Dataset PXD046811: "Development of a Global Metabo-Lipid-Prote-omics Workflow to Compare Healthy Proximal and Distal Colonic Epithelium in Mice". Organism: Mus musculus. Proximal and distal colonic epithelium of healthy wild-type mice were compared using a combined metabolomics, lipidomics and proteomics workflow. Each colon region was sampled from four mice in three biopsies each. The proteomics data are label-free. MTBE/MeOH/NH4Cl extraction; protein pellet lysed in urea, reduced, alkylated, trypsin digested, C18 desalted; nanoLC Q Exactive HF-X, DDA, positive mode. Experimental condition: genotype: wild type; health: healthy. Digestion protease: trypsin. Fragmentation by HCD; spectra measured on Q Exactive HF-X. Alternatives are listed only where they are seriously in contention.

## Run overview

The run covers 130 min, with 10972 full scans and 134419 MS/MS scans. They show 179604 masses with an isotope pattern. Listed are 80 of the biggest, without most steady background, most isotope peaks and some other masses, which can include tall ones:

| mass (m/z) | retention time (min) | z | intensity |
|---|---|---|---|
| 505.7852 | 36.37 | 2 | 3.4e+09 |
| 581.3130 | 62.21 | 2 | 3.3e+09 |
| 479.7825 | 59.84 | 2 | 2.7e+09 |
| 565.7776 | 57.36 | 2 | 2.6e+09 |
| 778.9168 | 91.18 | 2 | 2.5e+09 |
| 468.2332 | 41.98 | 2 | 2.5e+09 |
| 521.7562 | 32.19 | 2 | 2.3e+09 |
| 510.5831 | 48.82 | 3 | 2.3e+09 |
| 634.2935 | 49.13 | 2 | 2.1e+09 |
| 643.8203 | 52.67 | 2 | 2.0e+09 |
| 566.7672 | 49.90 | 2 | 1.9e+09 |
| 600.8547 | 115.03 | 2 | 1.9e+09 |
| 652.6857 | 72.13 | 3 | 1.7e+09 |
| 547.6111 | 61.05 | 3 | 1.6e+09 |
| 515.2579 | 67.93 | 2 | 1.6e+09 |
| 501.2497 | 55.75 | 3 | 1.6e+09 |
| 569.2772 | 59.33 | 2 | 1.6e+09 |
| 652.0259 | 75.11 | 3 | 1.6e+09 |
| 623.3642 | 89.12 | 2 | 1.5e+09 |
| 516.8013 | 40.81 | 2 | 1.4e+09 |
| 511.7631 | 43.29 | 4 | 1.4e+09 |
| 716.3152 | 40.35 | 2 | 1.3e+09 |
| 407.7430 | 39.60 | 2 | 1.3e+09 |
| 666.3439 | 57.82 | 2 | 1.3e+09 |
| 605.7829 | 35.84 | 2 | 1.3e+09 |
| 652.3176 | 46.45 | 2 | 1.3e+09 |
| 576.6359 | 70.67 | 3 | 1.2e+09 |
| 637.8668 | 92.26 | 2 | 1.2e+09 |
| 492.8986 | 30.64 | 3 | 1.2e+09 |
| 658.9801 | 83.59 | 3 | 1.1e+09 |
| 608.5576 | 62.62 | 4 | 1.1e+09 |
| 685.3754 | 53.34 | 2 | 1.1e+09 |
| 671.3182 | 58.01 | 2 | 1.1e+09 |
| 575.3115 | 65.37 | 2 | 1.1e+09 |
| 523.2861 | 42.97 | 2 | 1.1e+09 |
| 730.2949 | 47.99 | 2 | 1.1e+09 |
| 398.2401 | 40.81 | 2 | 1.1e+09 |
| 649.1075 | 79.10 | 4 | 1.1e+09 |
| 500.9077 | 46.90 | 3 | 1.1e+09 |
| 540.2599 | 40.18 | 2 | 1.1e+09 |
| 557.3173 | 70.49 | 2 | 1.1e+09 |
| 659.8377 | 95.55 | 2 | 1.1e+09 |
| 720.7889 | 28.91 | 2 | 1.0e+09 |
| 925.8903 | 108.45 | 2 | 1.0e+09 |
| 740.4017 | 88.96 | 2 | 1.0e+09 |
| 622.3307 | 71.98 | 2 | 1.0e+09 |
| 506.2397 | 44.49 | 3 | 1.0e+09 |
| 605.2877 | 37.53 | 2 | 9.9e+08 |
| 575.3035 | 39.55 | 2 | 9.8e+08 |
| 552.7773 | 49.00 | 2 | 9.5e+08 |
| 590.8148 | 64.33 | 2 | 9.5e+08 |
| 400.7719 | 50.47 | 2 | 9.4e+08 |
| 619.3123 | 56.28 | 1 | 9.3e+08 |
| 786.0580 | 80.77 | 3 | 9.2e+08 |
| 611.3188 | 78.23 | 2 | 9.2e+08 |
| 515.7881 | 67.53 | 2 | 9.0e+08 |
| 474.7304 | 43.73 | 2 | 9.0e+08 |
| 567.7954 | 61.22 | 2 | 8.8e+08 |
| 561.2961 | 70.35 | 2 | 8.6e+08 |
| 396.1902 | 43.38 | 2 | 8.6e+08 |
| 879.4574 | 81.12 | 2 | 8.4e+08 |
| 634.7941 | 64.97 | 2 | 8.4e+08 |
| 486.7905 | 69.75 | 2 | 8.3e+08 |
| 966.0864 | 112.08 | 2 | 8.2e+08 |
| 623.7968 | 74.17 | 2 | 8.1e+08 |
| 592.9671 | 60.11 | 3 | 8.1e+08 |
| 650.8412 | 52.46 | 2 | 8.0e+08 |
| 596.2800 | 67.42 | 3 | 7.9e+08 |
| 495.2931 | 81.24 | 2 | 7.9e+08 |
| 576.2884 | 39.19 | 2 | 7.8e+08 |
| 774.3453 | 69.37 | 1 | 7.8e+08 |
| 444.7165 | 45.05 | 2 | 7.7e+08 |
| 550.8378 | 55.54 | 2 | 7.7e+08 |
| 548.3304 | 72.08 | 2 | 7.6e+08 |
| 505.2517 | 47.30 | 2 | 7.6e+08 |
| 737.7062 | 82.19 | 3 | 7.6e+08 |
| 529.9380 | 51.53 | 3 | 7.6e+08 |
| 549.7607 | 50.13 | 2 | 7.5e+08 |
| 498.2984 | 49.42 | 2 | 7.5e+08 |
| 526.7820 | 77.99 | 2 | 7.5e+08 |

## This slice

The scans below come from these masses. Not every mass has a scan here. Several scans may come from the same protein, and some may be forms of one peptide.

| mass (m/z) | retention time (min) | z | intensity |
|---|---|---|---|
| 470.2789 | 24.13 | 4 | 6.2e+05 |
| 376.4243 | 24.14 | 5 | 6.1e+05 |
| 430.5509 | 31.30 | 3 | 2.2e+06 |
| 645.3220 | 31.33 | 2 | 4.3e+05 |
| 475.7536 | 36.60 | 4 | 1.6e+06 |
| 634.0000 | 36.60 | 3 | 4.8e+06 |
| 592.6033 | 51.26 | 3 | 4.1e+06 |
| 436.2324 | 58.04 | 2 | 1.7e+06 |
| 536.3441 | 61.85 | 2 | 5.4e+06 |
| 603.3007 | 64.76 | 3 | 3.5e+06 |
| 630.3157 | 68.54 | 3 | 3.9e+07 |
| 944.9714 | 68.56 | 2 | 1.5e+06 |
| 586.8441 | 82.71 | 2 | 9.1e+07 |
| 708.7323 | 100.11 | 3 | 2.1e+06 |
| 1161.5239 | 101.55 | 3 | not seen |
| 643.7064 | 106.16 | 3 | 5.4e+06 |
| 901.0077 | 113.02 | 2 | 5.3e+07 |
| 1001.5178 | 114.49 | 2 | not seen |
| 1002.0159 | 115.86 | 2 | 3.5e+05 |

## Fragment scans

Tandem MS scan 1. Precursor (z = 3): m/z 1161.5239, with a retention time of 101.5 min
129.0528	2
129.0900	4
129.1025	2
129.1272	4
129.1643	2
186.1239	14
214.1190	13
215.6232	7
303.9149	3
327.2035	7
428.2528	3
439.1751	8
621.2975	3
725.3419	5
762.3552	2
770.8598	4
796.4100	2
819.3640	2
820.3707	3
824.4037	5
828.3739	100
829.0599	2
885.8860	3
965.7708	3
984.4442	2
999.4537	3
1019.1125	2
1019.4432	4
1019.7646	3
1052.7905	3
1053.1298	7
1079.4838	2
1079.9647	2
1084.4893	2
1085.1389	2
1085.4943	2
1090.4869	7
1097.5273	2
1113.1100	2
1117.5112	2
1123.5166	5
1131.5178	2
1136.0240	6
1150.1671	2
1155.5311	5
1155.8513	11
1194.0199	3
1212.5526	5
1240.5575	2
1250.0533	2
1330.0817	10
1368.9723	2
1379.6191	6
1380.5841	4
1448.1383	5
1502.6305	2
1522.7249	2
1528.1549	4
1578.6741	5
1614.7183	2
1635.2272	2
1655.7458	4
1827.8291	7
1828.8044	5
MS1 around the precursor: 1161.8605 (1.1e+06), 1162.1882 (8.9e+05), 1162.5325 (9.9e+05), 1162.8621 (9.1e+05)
Peak identities: 621.30 (y5), 1655.75 (y14), 828.37 (y14++), 885.89 (y15++), 999.45 (y17++), 1079.48 (y18++), 1136.02 (y19++), 1250.05 (y21++), 1330.08 (y22++), 1379.62 (y23++), 1448.14 (y24++), 1528.15 (y25++), 1578.67 (y26++), 1052.79 (y26+++), 1635.23 (y27++), 1090.49 (y27+++), 1123.52 (y28+++), 214.12 (b2), 327.20 (b3), 428.25 (b4), 725.34 (b6), 824.40 (b7), 984.44 (b8), 1097.53 (b9), 1212.55 (b10), 1827.83 (b15), 819.36 (y14-H2O++), 186.12 (a2), 796.41 (a7), 1155.53 (p-H2O+++), 1155.85 (p-NH3+++), 1053.13 (y26+++ isotope)
Suggested sequence: NVLTC(cam)HVC(cam)LDIC(cam)NIDPSC(cam)GFGSWRPSFRD
Confidence: 99%
Not ruled out: none

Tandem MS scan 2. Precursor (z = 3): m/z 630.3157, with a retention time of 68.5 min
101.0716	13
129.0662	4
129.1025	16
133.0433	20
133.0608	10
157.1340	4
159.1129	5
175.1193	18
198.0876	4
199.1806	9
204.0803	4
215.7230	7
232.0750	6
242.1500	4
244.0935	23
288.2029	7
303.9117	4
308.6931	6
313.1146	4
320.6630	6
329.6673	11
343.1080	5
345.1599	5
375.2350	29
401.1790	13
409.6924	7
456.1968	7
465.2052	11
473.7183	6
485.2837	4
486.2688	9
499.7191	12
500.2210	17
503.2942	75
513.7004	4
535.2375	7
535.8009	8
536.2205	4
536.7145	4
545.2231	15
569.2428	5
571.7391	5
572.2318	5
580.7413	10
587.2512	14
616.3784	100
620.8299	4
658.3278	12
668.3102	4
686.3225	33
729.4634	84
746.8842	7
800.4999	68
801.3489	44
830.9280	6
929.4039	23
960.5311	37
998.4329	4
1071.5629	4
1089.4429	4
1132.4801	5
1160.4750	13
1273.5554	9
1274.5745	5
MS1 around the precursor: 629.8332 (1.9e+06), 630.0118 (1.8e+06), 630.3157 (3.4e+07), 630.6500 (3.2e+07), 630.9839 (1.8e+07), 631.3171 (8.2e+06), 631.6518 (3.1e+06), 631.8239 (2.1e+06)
Peak identities: 175.12 (y1), 288.20 (y2), 375.24 (y3), 503.29 (y4), 616.38 (y5), 308.69 (y5++), 729.46 (y6), 800.50 (y7), 960.53 (y8), 500.22 (b5), 587.25 (b6), 686.32 (b7), 801.35 (b8), 401.18 (b8++), 929.40 (b9), 465.21 (b9++), 1089.44 (b10), 545.22 (b10++), 1160.48 (b11), 580.74 (b11++), 1273.56 (b12), 485.28 (y4-H2O), 486.27 (y4-NH3), 1071.56 (y9-NH3), 569.24 (b6-H2O), 668.31 (b7-H2O), 536.22 (b10-H2O++), 536.71 (b10-NH3++), 571.74 (b11-H2O++), 572.23 (b11-NH3++), 658.33 (a7), 1132.48 (a11), 204.08 (internal-C(cam)A-CO), 232.08 (internal-C(cam)A), 242.15 (internal-IQ), 244.09 (internal-DQ), 345.16 (internal-C(cam)AL), 101.07 (immonium Q), 133.04 (immonium C(cam))
Suggested sequence: GNRGDSVDQC(cam)ALIQSIR
Confidence: 99%
Not ruled out: none

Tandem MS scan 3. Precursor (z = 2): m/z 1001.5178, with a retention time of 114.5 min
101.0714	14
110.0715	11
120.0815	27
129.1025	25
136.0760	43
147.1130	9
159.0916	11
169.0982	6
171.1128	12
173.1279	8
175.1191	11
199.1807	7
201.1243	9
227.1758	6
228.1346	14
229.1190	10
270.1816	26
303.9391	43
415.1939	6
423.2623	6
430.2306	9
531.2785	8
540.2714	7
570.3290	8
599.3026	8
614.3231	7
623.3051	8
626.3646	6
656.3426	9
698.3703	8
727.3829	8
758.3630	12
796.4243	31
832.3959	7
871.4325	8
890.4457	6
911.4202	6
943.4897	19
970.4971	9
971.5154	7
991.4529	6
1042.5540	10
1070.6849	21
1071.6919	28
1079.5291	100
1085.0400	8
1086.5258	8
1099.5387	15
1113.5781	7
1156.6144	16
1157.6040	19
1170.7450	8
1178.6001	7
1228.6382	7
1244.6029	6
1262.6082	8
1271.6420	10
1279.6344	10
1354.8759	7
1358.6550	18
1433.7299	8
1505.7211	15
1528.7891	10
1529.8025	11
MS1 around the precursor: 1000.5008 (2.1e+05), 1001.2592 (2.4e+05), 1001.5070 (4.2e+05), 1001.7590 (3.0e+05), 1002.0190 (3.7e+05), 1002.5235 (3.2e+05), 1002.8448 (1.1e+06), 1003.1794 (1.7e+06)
Peak identities: 147.11 (y1), 423.26 (y3), 570.33 (y4), 796.42 (y6), 943.49 (y7), 1042.55 (y8), 1157.60 (y9), 1271.64 (y10), 1358.66 (y11), 1505.72 (y12), 171.11 (b2), 270.18 (b3), 129.10 (y1-H2O), 626.36 (b6-H2O), 101.07 (immonium Q), 120.08 (immonium F), 136.08 (immonium Y)
Suggested sequence: IGVVQFSNDVFPEFYLK
Confidence: 99%
Not ruled out: none

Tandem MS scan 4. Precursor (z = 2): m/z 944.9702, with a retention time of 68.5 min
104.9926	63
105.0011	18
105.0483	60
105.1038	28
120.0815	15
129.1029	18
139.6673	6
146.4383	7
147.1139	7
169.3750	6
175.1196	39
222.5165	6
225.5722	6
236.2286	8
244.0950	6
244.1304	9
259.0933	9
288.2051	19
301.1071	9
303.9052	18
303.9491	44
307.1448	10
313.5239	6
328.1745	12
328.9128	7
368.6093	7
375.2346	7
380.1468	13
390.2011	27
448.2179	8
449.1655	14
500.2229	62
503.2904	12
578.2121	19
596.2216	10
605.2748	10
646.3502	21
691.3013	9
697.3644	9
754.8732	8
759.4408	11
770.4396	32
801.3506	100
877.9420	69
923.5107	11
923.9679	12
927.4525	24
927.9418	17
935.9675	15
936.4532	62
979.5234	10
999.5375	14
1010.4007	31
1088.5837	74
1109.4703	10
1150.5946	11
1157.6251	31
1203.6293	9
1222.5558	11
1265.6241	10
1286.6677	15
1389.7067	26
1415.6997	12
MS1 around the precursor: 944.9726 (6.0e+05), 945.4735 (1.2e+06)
The same neutral mass as scan 2, at another charge and at about the same time. Shared peaks include that scan's b5, b8, y1, y2, y3 and y4.
Peak identities: 175.12 (y1), 288.21 (y2), 375.23 (y3), 503.29 (y4), 1088.58 (y9), 1203.63 (y10), 1389.71 (y12), 328.17 (b3), 500.22 (b5), 801.35 (b8), 935.97 (p-H2O++), 936.45 (p-NH3++)
Suggested sequence: GNRGDSVDQC(cam)ALIQSIR
Confidence: 99%
Not ruled out: none

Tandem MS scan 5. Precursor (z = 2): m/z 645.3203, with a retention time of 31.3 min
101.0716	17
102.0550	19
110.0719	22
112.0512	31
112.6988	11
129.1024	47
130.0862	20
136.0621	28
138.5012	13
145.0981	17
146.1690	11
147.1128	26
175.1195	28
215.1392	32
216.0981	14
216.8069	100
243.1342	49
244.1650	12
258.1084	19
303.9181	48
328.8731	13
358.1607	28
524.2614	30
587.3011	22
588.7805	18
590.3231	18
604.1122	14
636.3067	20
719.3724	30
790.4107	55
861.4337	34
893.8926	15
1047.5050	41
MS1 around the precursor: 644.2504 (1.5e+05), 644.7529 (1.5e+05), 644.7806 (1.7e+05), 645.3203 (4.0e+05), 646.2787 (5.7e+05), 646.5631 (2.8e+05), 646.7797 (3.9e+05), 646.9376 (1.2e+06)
Peak identities: 175.12 (y1), 590.32 (y5), 719.37 (y6), 790.41 (y7), 861.43 (y8), 1047.51 (y10), 524.26 (y10++), 588.78 (y11++), 243.13 (b2), 358.16 (b3), 215.14 (a2), 636.31 (p-H2O++), 258.11 (internal-DAA), 102.06 (immonium E)
Suggested sequence: LEDAAAEASKER
Confidence: 99%
Not ruled out: none

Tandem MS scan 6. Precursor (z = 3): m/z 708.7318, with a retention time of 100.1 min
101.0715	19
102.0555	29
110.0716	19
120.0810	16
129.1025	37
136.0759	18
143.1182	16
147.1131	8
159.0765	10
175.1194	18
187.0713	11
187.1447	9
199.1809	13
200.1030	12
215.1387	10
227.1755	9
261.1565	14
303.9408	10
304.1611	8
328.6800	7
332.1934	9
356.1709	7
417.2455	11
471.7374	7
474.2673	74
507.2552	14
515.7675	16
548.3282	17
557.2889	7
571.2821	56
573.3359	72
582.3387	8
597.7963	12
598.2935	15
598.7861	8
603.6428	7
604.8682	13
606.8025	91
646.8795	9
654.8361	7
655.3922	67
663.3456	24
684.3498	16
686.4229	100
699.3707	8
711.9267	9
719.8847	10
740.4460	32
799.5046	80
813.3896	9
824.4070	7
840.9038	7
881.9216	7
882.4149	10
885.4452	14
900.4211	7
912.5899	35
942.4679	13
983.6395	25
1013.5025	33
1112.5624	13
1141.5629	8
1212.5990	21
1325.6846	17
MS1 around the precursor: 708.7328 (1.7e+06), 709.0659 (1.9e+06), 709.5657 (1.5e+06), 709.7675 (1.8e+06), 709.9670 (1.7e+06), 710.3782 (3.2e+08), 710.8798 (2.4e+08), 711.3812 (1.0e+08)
Peak identities: 175.12 (y1), 304.16 (y2), 417.25 (y3), 474.27 (y4), 573.34 (y5), 686.42 (y6), 799.50 (y7), 912.59 (y8), 159.08 (b2), 885.45 (b8), 942.47 (b9), 471.74 (b9++), 1013.50 (b10), 507.26 (b10++), 1141.56 (b11), 571.28 (b11++), 1212.60 (b12), 606.80 (b12++), 1325.68 (b13), 663.35 (b13++), 719.88 (b14++), 597.80 (b12-H2O++), 598.29 (b12-NH3++), 654.84 (b13-NH3++), 199.18 (internal-LI-CO), 200.10 (internal-QA), 227.18 (internal-LI), 101.07 (immonium Q), 102.06 (immonium E)
Suggested sequence: ASEELRQAGAQALILVGLER
Confidence: 99%
Not ruled out: none

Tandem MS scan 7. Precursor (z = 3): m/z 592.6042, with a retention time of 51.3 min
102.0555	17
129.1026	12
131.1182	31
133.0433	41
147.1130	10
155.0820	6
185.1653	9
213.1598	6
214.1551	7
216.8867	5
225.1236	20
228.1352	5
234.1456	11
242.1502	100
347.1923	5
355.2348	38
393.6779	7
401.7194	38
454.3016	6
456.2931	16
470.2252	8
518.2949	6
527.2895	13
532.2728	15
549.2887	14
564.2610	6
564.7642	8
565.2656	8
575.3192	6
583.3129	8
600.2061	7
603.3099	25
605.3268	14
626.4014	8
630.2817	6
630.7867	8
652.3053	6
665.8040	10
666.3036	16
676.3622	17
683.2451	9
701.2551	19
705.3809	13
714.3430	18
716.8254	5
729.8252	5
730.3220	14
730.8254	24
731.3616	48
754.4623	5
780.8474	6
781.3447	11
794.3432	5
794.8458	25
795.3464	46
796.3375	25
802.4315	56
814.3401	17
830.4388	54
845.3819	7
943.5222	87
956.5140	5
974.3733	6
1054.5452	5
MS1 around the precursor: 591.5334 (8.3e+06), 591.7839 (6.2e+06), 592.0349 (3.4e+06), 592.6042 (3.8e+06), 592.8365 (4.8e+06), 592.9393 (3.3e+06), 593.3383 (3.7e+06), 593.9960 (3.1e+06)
Peak identities: 147.11 (y1), 234.15 (y2), 549.29 (y5), 705.38 (y7), 802.43 (y8), 401.72 (y8++), 600.21 (b5), 701.26 (b6), 814.34 (b7), 974.37 (b8), 129.10 (y1-H2O), 683.25 (b6-H2O), 796.34 (b7-H2O), 470.23 (internal-PGVTD), 102.06 (immonium E), 133.04 (immonium C(cam))
Suggested sequence: DAM(ox)HETLC(cam)PGVTDVSK
Confidence: 98%
Not ruled out: none

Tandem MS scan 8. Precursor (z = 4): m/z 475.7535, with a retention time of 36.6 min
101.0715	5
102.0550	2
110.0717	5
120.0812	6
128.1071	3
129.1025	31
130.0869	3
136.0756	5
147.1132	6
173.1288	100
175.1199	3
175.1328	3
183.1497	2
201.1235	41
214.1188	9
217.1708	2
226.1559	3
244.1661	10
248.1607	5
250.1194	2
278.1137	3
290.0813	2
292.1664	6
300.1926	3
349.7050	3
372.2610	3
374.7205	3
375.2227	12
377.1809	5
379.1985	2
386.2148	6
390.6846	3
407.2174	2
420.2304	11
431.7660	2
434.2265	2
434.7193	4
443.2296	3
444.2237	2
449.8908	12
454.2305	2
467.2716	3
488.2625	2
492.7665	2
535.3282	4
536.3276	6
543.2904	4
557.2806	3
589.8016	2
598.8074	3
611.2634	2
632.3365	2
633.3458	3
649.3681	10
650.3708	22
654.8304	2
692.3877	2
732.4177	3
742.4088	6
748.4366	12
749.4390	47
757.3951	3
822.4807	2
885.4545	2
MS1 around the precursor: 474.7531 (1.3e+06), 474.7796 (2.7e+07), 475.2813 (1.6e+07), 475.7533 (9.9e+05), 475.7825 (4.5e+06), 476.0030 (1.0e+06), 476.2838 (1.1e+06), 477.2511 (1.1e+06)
Peak identities: 175.12 (y1), 557.28 (y5), 757.40 (y7), 379.20 (y7++), 885.45 (y8), 443.23 (y8++), 492.77 (y9++), 543.29 (y10++), 434.23 (y8-H2O++), 434.72 (y8-NH3++), 598.81 (y11-NH3++), 101.07 (immonium Q), 102.06 (immonium E), 110.07 (immonium H)
Suggested sequence: KLQESTQTVQSLHGSTR
Confidence: 90%
Not ruled out: none
Probably mixed in: SIVNYKPK, 2+, precursor 474.78. Ions: 147.11 (y1), 201.12 (b2), 244.17 (y2), 300.19 (b3), 372.26 (y3), 535.33 (y4), 649.37 (y5), 748.44 (y6)

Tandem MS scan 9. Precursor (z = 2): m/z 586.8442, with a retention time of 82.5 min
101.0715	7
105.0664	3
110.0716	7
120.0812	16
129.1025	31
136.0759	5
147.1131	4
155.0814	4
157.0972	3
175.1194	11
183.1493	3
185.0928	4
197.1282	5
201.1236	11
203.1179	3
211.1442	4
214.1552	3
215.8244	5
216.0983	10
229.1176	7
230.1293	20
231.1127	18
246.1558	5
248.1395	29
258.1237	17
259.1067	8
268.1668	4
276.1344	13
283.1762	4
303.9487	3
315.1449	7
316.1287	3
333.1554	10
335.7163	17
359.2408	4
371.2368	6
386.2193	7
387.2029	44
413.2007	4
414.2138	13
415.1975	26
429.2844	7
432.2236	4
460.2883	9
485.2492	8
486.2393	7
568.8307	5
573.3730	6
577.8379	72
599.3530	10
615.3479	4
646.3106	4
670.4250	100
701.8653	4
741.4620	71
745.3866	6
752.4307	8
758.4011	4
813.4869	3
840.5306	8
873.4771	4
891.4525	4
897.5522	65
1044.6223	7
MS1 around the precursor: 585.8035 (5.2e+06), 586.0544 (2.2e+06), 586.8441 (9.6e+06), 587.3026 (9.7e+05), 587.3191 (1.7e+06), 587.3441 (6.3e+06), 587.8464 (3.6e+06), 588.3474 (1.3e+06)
Peak identities: 175.12 (y1), 246.16 (y2), 359.24 (y3), 460.29 (y4), 573.37 (y5), 670.43 (y6), 335.72 (y6++), 741.46 (y7), 371.24 (y7++), 840.53 (y8), 897.55 (y9), 1044.62 (y10), 276.13 (b2), 333.16 (b3), 432.22 (b4), 258.12 (b2-H2O), 259.11 (b2-NH3), 315.14 (b3-H2O), 316.13 (b3-NH3), 414.21 (b4-H2O), 415.20 (b4-NH3), 485.25 (b5-H2O), 486.24 (b5-NH3), 101.07 (a1), 248.14 (a2), 577.84 (p-H2O++), 129.10 (internal-GV-CO), 157.10 (internal-GV), 183.15 (internal-PL-CO), 211.14 (internal-PL), 268.17 (internal-VAP), 120.08 (immonium F)
Suggested sequence: QFGVAPLTIAR
Confidence: 99%
Not ruled out: none

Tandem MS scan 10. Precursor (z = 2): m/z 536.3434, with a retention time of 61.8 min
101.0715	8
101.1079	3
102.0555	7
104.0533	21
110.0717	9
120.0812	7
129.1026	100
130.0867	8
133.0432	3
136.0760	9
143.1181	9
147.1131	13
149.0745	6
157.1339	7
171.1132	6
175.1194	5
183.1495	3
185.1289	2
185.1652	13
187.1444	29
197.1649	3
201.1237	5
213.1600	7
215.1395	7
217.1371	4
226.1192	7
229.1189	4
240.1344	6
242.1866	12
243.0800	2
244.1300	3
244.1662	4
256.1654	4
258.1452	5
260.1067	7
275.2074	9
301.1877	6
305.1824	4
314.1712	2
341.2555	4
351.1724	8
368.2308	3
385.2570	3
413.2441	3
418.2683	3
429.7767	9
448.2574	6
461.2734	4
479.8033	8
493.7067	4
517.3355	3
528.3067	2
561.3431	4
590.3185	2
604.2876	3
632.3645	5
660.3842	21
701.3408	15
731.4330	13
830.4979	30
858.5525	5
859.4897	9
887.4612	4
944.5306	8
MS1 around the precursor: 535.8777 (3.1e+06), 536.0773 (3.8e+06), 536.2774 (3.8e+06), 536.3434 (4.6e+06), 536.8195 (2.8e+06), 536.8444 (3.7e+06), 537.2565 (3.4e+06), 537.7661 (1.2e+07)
Peak identities: 147.11 (y1), 305.18 (y3), 418.27 (y4), 517.34 (y5), 632.36 (y6), 731.43 (y7), 830.50 (y8), 479.80 (y9++), 242.19 (b2), 341.26 (b3), 129.10 (y1-H2O), 130.09 (y1-NH3), 101.11 (immonium K)
Suggested sequence: LKVVDVIGTK
Confidence: 99%
Not ruled out: none

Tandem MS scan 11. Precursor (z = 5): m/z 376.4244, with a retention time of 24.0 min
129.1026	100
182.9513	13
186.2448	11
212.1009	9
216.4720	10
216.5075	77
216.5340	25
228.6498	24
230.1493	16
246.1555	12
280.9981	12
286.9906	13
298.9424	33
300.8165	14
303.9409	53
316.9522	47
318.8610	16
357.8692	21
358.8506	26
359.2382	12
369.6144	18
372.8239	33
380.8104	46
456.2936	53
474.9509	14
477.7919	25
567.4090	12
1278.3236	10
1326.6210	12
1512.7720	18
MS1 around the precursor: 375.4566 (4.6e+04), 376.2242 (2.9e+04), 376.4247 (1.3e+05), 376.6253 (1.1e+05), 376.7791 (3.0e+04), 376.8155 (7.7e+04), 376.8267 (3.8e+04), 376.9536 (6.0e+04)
Peak identities: 246.16 (y2), 359.24 (y3), 456.29 (y4), 228.65 (y4++), 477.79 (y9++), 318.86 (y9+++), 474.95 (y14+++), 372.82 (p-H2O^5)
Suggested sequence: QQAKPAATKPATTKPLAR
Confidence: 90%
Not ruled out: none

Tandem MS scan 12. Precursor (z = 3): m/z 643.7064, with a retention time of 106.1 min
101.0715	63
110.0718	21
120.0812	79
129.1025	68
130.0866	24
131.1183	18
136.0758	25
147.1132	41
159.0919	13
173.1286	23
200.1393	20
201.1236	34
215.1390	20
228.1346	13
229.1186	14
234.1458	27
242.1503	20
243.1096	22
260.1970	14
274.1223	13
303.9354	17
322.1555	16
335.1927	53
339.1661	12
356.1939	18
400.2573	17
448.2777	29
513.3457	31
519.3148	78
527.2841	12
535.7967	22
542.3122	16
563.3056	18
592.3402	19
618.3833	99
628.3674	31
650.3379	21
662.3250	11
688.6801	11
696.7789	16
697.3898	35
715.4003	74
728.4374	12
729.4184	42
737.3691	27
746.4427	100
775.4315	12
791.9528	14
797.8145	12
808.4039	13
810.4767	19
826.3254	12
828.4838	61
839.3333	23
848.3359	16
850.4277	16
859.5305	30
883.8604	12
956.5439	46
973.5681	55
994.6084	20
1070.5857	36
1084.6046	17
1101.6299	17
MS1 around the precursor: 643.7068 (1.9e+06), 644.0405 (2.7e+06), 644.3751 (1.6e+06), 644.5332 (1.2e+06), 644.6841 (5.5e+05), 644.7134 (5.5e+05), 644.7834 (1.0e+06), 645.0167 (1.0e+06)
Peak identities: 147.11 (y1), 234.15 (y2), 335.19 (y3), 448.28 (y4), 519.31 (y5), 618.38 (y6), 746.44 (y7), 859.53 (y8), 973.57 (y9), 1101.63 (y10), 400.26 (b4), 513.35 (b5), 628.37 (b6), 715.40 (b7), 828.48 (b8), 956.54 (b9), 1070.59 (b10), 535.80 (b10++), 592.34 (b11++), 129.10 (y1-H2O), 130.09 (y1-NH3), 728.44 (y7-H2O), 729.42 (y7-NH3), 1084.60 (y10-NH3), 542.31 (y10-H2O++), 697.39 (b7-H2O), 810.48 (b8-H2O), 527.28 (b10-NH3++), 173.13 (internal-SI-CO), 200.14 (internal-NL-CO), 201.12 (internal-SI), 215.14 (internal-LT), 228.13 (internal-NL), 229.12 (internal-LD), 242.15 (internal-IQ), 243.11 (internal-QN), 356.19 (internal-IQN), 101.07 (immonium Q)
Suggested sequence: KSALLDSIQNLQVALTSK
Confidence: 99%
Not ruled out: none

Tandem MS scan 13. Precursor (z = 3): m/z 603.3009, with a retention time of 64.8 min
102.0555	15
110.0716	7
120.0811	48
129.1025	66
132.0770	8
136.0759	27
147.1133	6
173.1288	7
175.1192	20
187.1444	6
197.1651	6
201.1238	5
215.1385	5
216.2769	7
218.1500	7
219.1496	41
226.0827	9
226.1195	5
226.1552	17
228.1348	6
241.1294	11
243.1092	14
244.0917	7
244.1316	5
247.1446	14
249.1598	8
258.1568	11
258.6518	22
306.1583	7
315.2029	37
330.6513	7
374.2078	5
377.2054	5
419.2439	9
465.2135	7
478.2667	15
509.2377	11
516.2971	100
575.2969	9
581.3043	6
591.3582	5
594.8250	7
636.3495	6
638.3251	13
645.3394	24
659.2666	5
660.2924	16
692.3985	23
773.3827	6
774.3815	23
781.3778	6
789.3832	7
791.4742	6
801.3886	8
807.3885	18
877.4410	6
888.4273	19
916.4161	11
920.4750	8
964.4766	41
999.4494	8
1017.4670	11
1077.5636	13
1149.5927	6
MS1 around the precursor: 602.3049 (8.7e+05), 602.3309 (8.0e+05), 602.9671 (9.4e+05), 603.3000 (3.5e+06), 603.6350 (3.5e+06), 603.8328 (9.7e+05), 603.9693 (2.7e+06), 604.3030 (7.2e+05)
Peak identities: 175.12 (y1), 306.16 (y2), 419.24 (y3), 516.30 (y4), 258.65 (y4++), 645.34 (y5), 774.38 (y6), 888.43 (y7), 781.38 (y13++), 247.14 (b2), 807.39 (b7), 920.48 (b8), 789.38 (b7-H2O), 219.15 (a2), 102.06 (immonium E), 120.08 (immonium F)
Suggested sequence: FVDKSTELNEEPLMR
Confidence: 99%
Not ruled out: none
Probably mixed in: TRPPEGYDTVTLYPKA, 3+, precursor 603.31. Ions: 218.15 (y2), 258.16 (b2), 315.20 (y3), 478.27 (y4), 581.30 (b5), 638.33 (b6), 692.40 (y6), 801.39 (b7), 916.42 (b8), 1017.47 (b9)

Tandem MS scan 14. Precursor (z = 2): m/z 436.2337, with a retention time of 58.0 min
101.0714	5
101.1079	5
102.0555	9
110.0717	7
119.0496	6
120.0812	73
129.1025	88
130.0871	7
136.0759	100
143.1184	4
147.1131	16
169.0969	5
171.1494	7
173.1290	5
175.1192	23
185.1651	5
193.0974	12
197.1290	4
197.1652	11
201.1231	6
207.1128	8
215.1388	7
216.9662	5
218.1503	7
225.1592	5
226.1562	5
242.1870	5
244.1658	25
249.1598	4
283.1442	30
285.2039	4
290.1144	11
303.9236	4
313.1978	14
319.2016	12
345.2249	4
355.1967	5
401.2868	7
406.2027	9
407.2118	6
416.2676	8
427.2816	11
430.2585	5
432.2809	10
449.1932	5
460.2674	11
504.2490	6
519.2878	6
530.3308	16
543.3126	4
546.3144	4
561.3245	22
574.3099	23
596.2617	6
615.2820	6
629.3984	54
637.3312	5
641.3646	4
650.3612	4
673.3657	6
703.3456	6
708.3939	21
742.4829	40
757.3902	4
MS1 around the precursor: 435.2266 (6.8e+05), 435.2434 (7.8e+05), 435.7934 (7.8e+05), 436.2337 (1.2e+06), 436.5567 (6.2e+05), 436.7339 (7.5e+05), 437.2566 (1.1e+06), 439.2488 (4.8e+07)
Peak identities: 147.11 (y1), 218.15 (y2), 319.20 (y3), 432.28 (y4), 561.32 (y5), 708.39 (y6), 129.10 (y1-H2O), 130.09 (y1-NH3), 201.12 (y2-NH3), 543.31 (y5-H2O), 283.14 (a2), 101.11 (immonium K), 102.06 (immonium E), 120.08 (immonium F), 136.08 (immonium Y)
Suggested sequence: YFEITAK
Confidence: 99%
Not ruled out: none
Probably mixed in: RGVFNVQMEPK, 3+, precursor 435.56. Ions: 244.17 (y2), 313.20 (b3), 460.27 (b4), 504.25 (y4), 574.31 (b5)

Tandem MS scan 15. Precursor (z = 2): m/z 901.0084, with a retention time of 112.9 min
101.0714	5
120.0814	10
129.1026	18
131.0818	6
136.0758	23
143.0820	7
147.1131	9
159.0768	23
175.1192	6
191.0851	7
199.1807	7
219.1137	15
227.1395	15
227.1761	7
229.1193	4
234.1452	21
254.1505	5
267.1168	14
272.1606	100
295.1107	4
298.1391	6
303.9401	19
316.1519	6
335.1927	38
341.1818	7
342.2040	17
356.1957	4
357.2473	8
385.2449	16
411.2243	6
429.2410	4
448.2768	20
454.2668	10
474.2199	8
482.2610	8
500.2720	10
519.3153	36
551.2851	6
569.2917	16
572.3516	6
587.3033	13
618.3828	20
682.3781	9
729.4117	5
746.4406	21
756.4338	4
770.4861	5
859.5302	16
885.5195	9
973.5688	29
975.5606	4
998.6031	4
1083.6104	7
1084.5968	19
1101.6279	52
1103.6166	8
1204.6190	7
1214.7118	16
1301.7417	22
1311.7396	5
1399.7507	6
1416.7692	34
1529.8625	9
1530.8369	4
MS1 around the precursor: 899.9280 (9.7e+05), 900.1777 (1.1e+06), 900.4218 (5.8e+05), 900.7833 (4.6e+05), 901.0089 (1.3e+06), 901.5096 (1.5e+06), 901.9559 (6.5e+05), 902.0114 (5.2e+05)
Relative to scan 12, this peptide measures about 128.10 Da lighter. Shared peaks include scan 12's y3, y4, y5, y6, y7, y8, y9 and y10. Shifted by that mass: that scan's b4 to 272.16 (b3 here), b5 to 385.24 (b4 here), b6 to 500.27 (b5 here), b7 to 587.30 (b6 here).
Peak identities: 147.11 (y1), 234.15 (y2), 335.19 (y3), 448.28 (y4), 519.32 (y5), 618.38 (y6), 746.44 (y7), 859.53 (y8), 973.57 (y9), 1101.63 (y10), 1214.71 (y11), 1301.74 (y12), 1416.77 (y13), 1529.86 (y14), 159.08 (b2), 272.16 (b3), 385.24 (b4), 500.27 (b5), 587.30 (b6), 129.10 (y1-H2O), 729.41 (y7-NH3), 1083.61 (y10-H2O), 1084.60 (y10-NH3), 1399.75 (y13-NH3), 254.15 (b3-H2O), 482.26 (b5-H2O), 569.29 (b6-H2O), 682.38 (b7-H2O), 131.08 (a2), 357.25 (a4), 199.18 (internal-LL-CO), 227.18 (internal-LL), 229.12 (internal-LD), 298.14 (internal-LDS-H2O), 316.15 (internal-LDS), 342.20 (internal-LLD), 356.20 (internal-IQN), 101.07 (immonium Q)
Suggested sequence: SALLDSIQNLQVALTSK
Confidence: 99%
Not ruled out: none

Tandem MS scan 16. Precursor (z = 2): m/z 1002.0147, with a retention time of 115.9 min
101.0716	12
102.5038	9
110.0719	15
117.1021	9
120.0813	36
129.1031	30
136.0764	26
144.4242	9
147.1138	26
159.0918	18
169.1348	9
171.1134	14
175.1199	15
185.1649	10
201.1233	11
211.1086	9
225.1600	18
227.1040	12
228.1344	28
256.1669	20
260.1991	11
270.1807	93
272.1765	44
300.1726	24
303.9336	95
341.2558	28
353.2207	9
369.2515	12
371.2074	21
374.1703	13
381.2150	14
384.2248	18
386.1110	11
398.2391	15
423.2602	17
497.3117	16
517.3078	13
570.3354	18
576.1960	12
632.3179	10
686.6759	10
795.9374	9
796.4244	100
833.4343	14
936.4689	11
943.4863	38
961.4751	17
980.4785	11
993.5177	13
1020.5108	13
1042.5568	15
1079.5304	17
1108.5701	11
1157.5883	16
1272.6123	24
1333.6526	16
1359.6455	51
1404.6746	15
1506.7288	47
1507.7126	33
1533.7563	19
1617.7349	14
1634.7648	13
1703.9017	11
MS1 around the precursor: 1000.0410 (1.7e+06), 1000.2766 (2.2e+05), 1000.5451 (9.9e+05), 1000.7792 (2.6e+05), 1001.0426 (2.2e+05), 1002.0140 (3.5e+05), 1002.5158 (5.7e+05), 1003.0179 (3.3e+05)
Against scan 3, the neutral mass is about 0.99 Da heavier. The peaks in common include scan 3's b3, y1, y3, y4, y6, y7, y8 and y9. Moved by the same mass: scan 3's y10 to 1272.61, y11 to 1359.65, y12 to 1506.73.
Peak identities: 147.11 (y1), 260.20 (y2), 423.26 (y3), 570.34 (y4), 796.42 (y6), 943.49 (y7), 1042.56 (y8), 1157.59 (y9), 1272.61 (y10), 1359.65 (y11), 1506.73 (y12), 1634.76 (y13), 171.11 (b2), 270.18 (b3), 369.25 (b4), 497.31 (b5), 961.48 (b9), 129.10 (y1-H2O), 1617.73 (y13-NH3), 936.47 (y16-H2O++), 341.26 (a4), 993.52 (p-NH3++), 227.10 (internal-PE), 228.13 (internal-VQ), 256.17 (internal-GVV), 374.17 (internal-FPE), 384.22 (internal-GVVQ), 101.07 (immonium Q), 120.08 (immonium F), 136.08 (immonium Y)
Suggested sequence: IGVVQFSN(deam)DVFPEFYLK
Confidence: 99%
Not ruled out: none

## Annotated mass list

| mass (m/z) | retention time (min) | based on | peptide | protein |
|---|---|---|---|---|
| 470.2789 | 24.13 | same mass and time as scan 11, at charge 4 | QQAKPAATKPATTKPLAR | Col6a3 |
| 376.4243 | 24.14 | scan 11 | QQAKPAATKPATTKPLAR | Col6a3 |
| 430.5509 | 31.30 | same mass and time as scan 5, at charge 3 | LEDAAAEASKER | Cdc42bpb |
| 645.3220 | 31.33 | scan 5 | LEDAAAEASKER | Cdc42bpb |
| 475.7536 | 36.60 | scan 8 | KLQESTQTVQSLHGSTR | Cdc42bpb |
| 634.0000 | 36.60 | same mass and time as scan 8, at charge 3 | KLQESTQTVQSLHGSTR | Cdc42bpb |
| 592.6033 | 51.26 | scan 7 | DAM(ox)HETLC(cam)PGVTDVSK | Col6a3 |
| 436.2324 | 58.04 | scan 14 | YFEITAK | Jmy |
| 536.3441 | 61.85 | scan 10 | LKVVDVIGTK | Prkar2b |
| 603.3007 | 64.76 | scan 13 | FVDKSTELNEEPLMR | Col6a3 |
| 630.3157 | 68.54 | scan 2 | GNRGDSVDQC(cam)ALIQSIR | Col6a3 |
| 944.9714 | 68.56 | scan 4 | GNRGDSVDQC(cam)ALIQSIR | Col6a3 |
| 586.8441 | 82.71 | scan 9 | QFGVAPLTIAR | Col6a3 |
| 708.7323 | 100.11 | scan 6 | ASEELRQAGAQALILVGLER | Col6a3 |
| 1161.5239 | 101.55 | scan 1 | NVLTC(cam)HVC(cam)LDIC(cam)NIDPSC(cam)GFGSWRPSFRD | Col6a3 |
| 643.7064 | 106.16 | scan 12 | KSALLDSIQNLQVALTSK | Col6a3 |
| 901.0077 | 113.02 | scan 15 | SALLDSIQNLQVALTSK | Col6a3 |
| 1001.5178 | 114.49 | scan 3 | IGVVQFSNDVFPEFYLK | Col6a3 |
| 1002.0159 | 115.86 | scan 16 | IGVVQFSN(deam)DVFPEFYLK | Col6a3 |

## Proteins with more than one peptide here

- Scans 1, 2, 3, 4, 6, 7, 9, 11, 12, 13, 15 and 16: 10 peptides of Collagen alpha-3(VI) chain (Col6a3, E9PWQ3). These scans cover residues 1358-1368, 1472-1488, 1815-1830, 1962-1981, 2365-2381, 2463-2480, 2577-2605, 2794-2808 and 3089-3106 of its 3284 residues.
- Scans 5 and 8: 2 peptides of Serine/threonine-protein kinase MRCK beta (Cdc42bpb, Q7TT50). These scans cover residues 460-476 and 633-644 of its 1713 residues.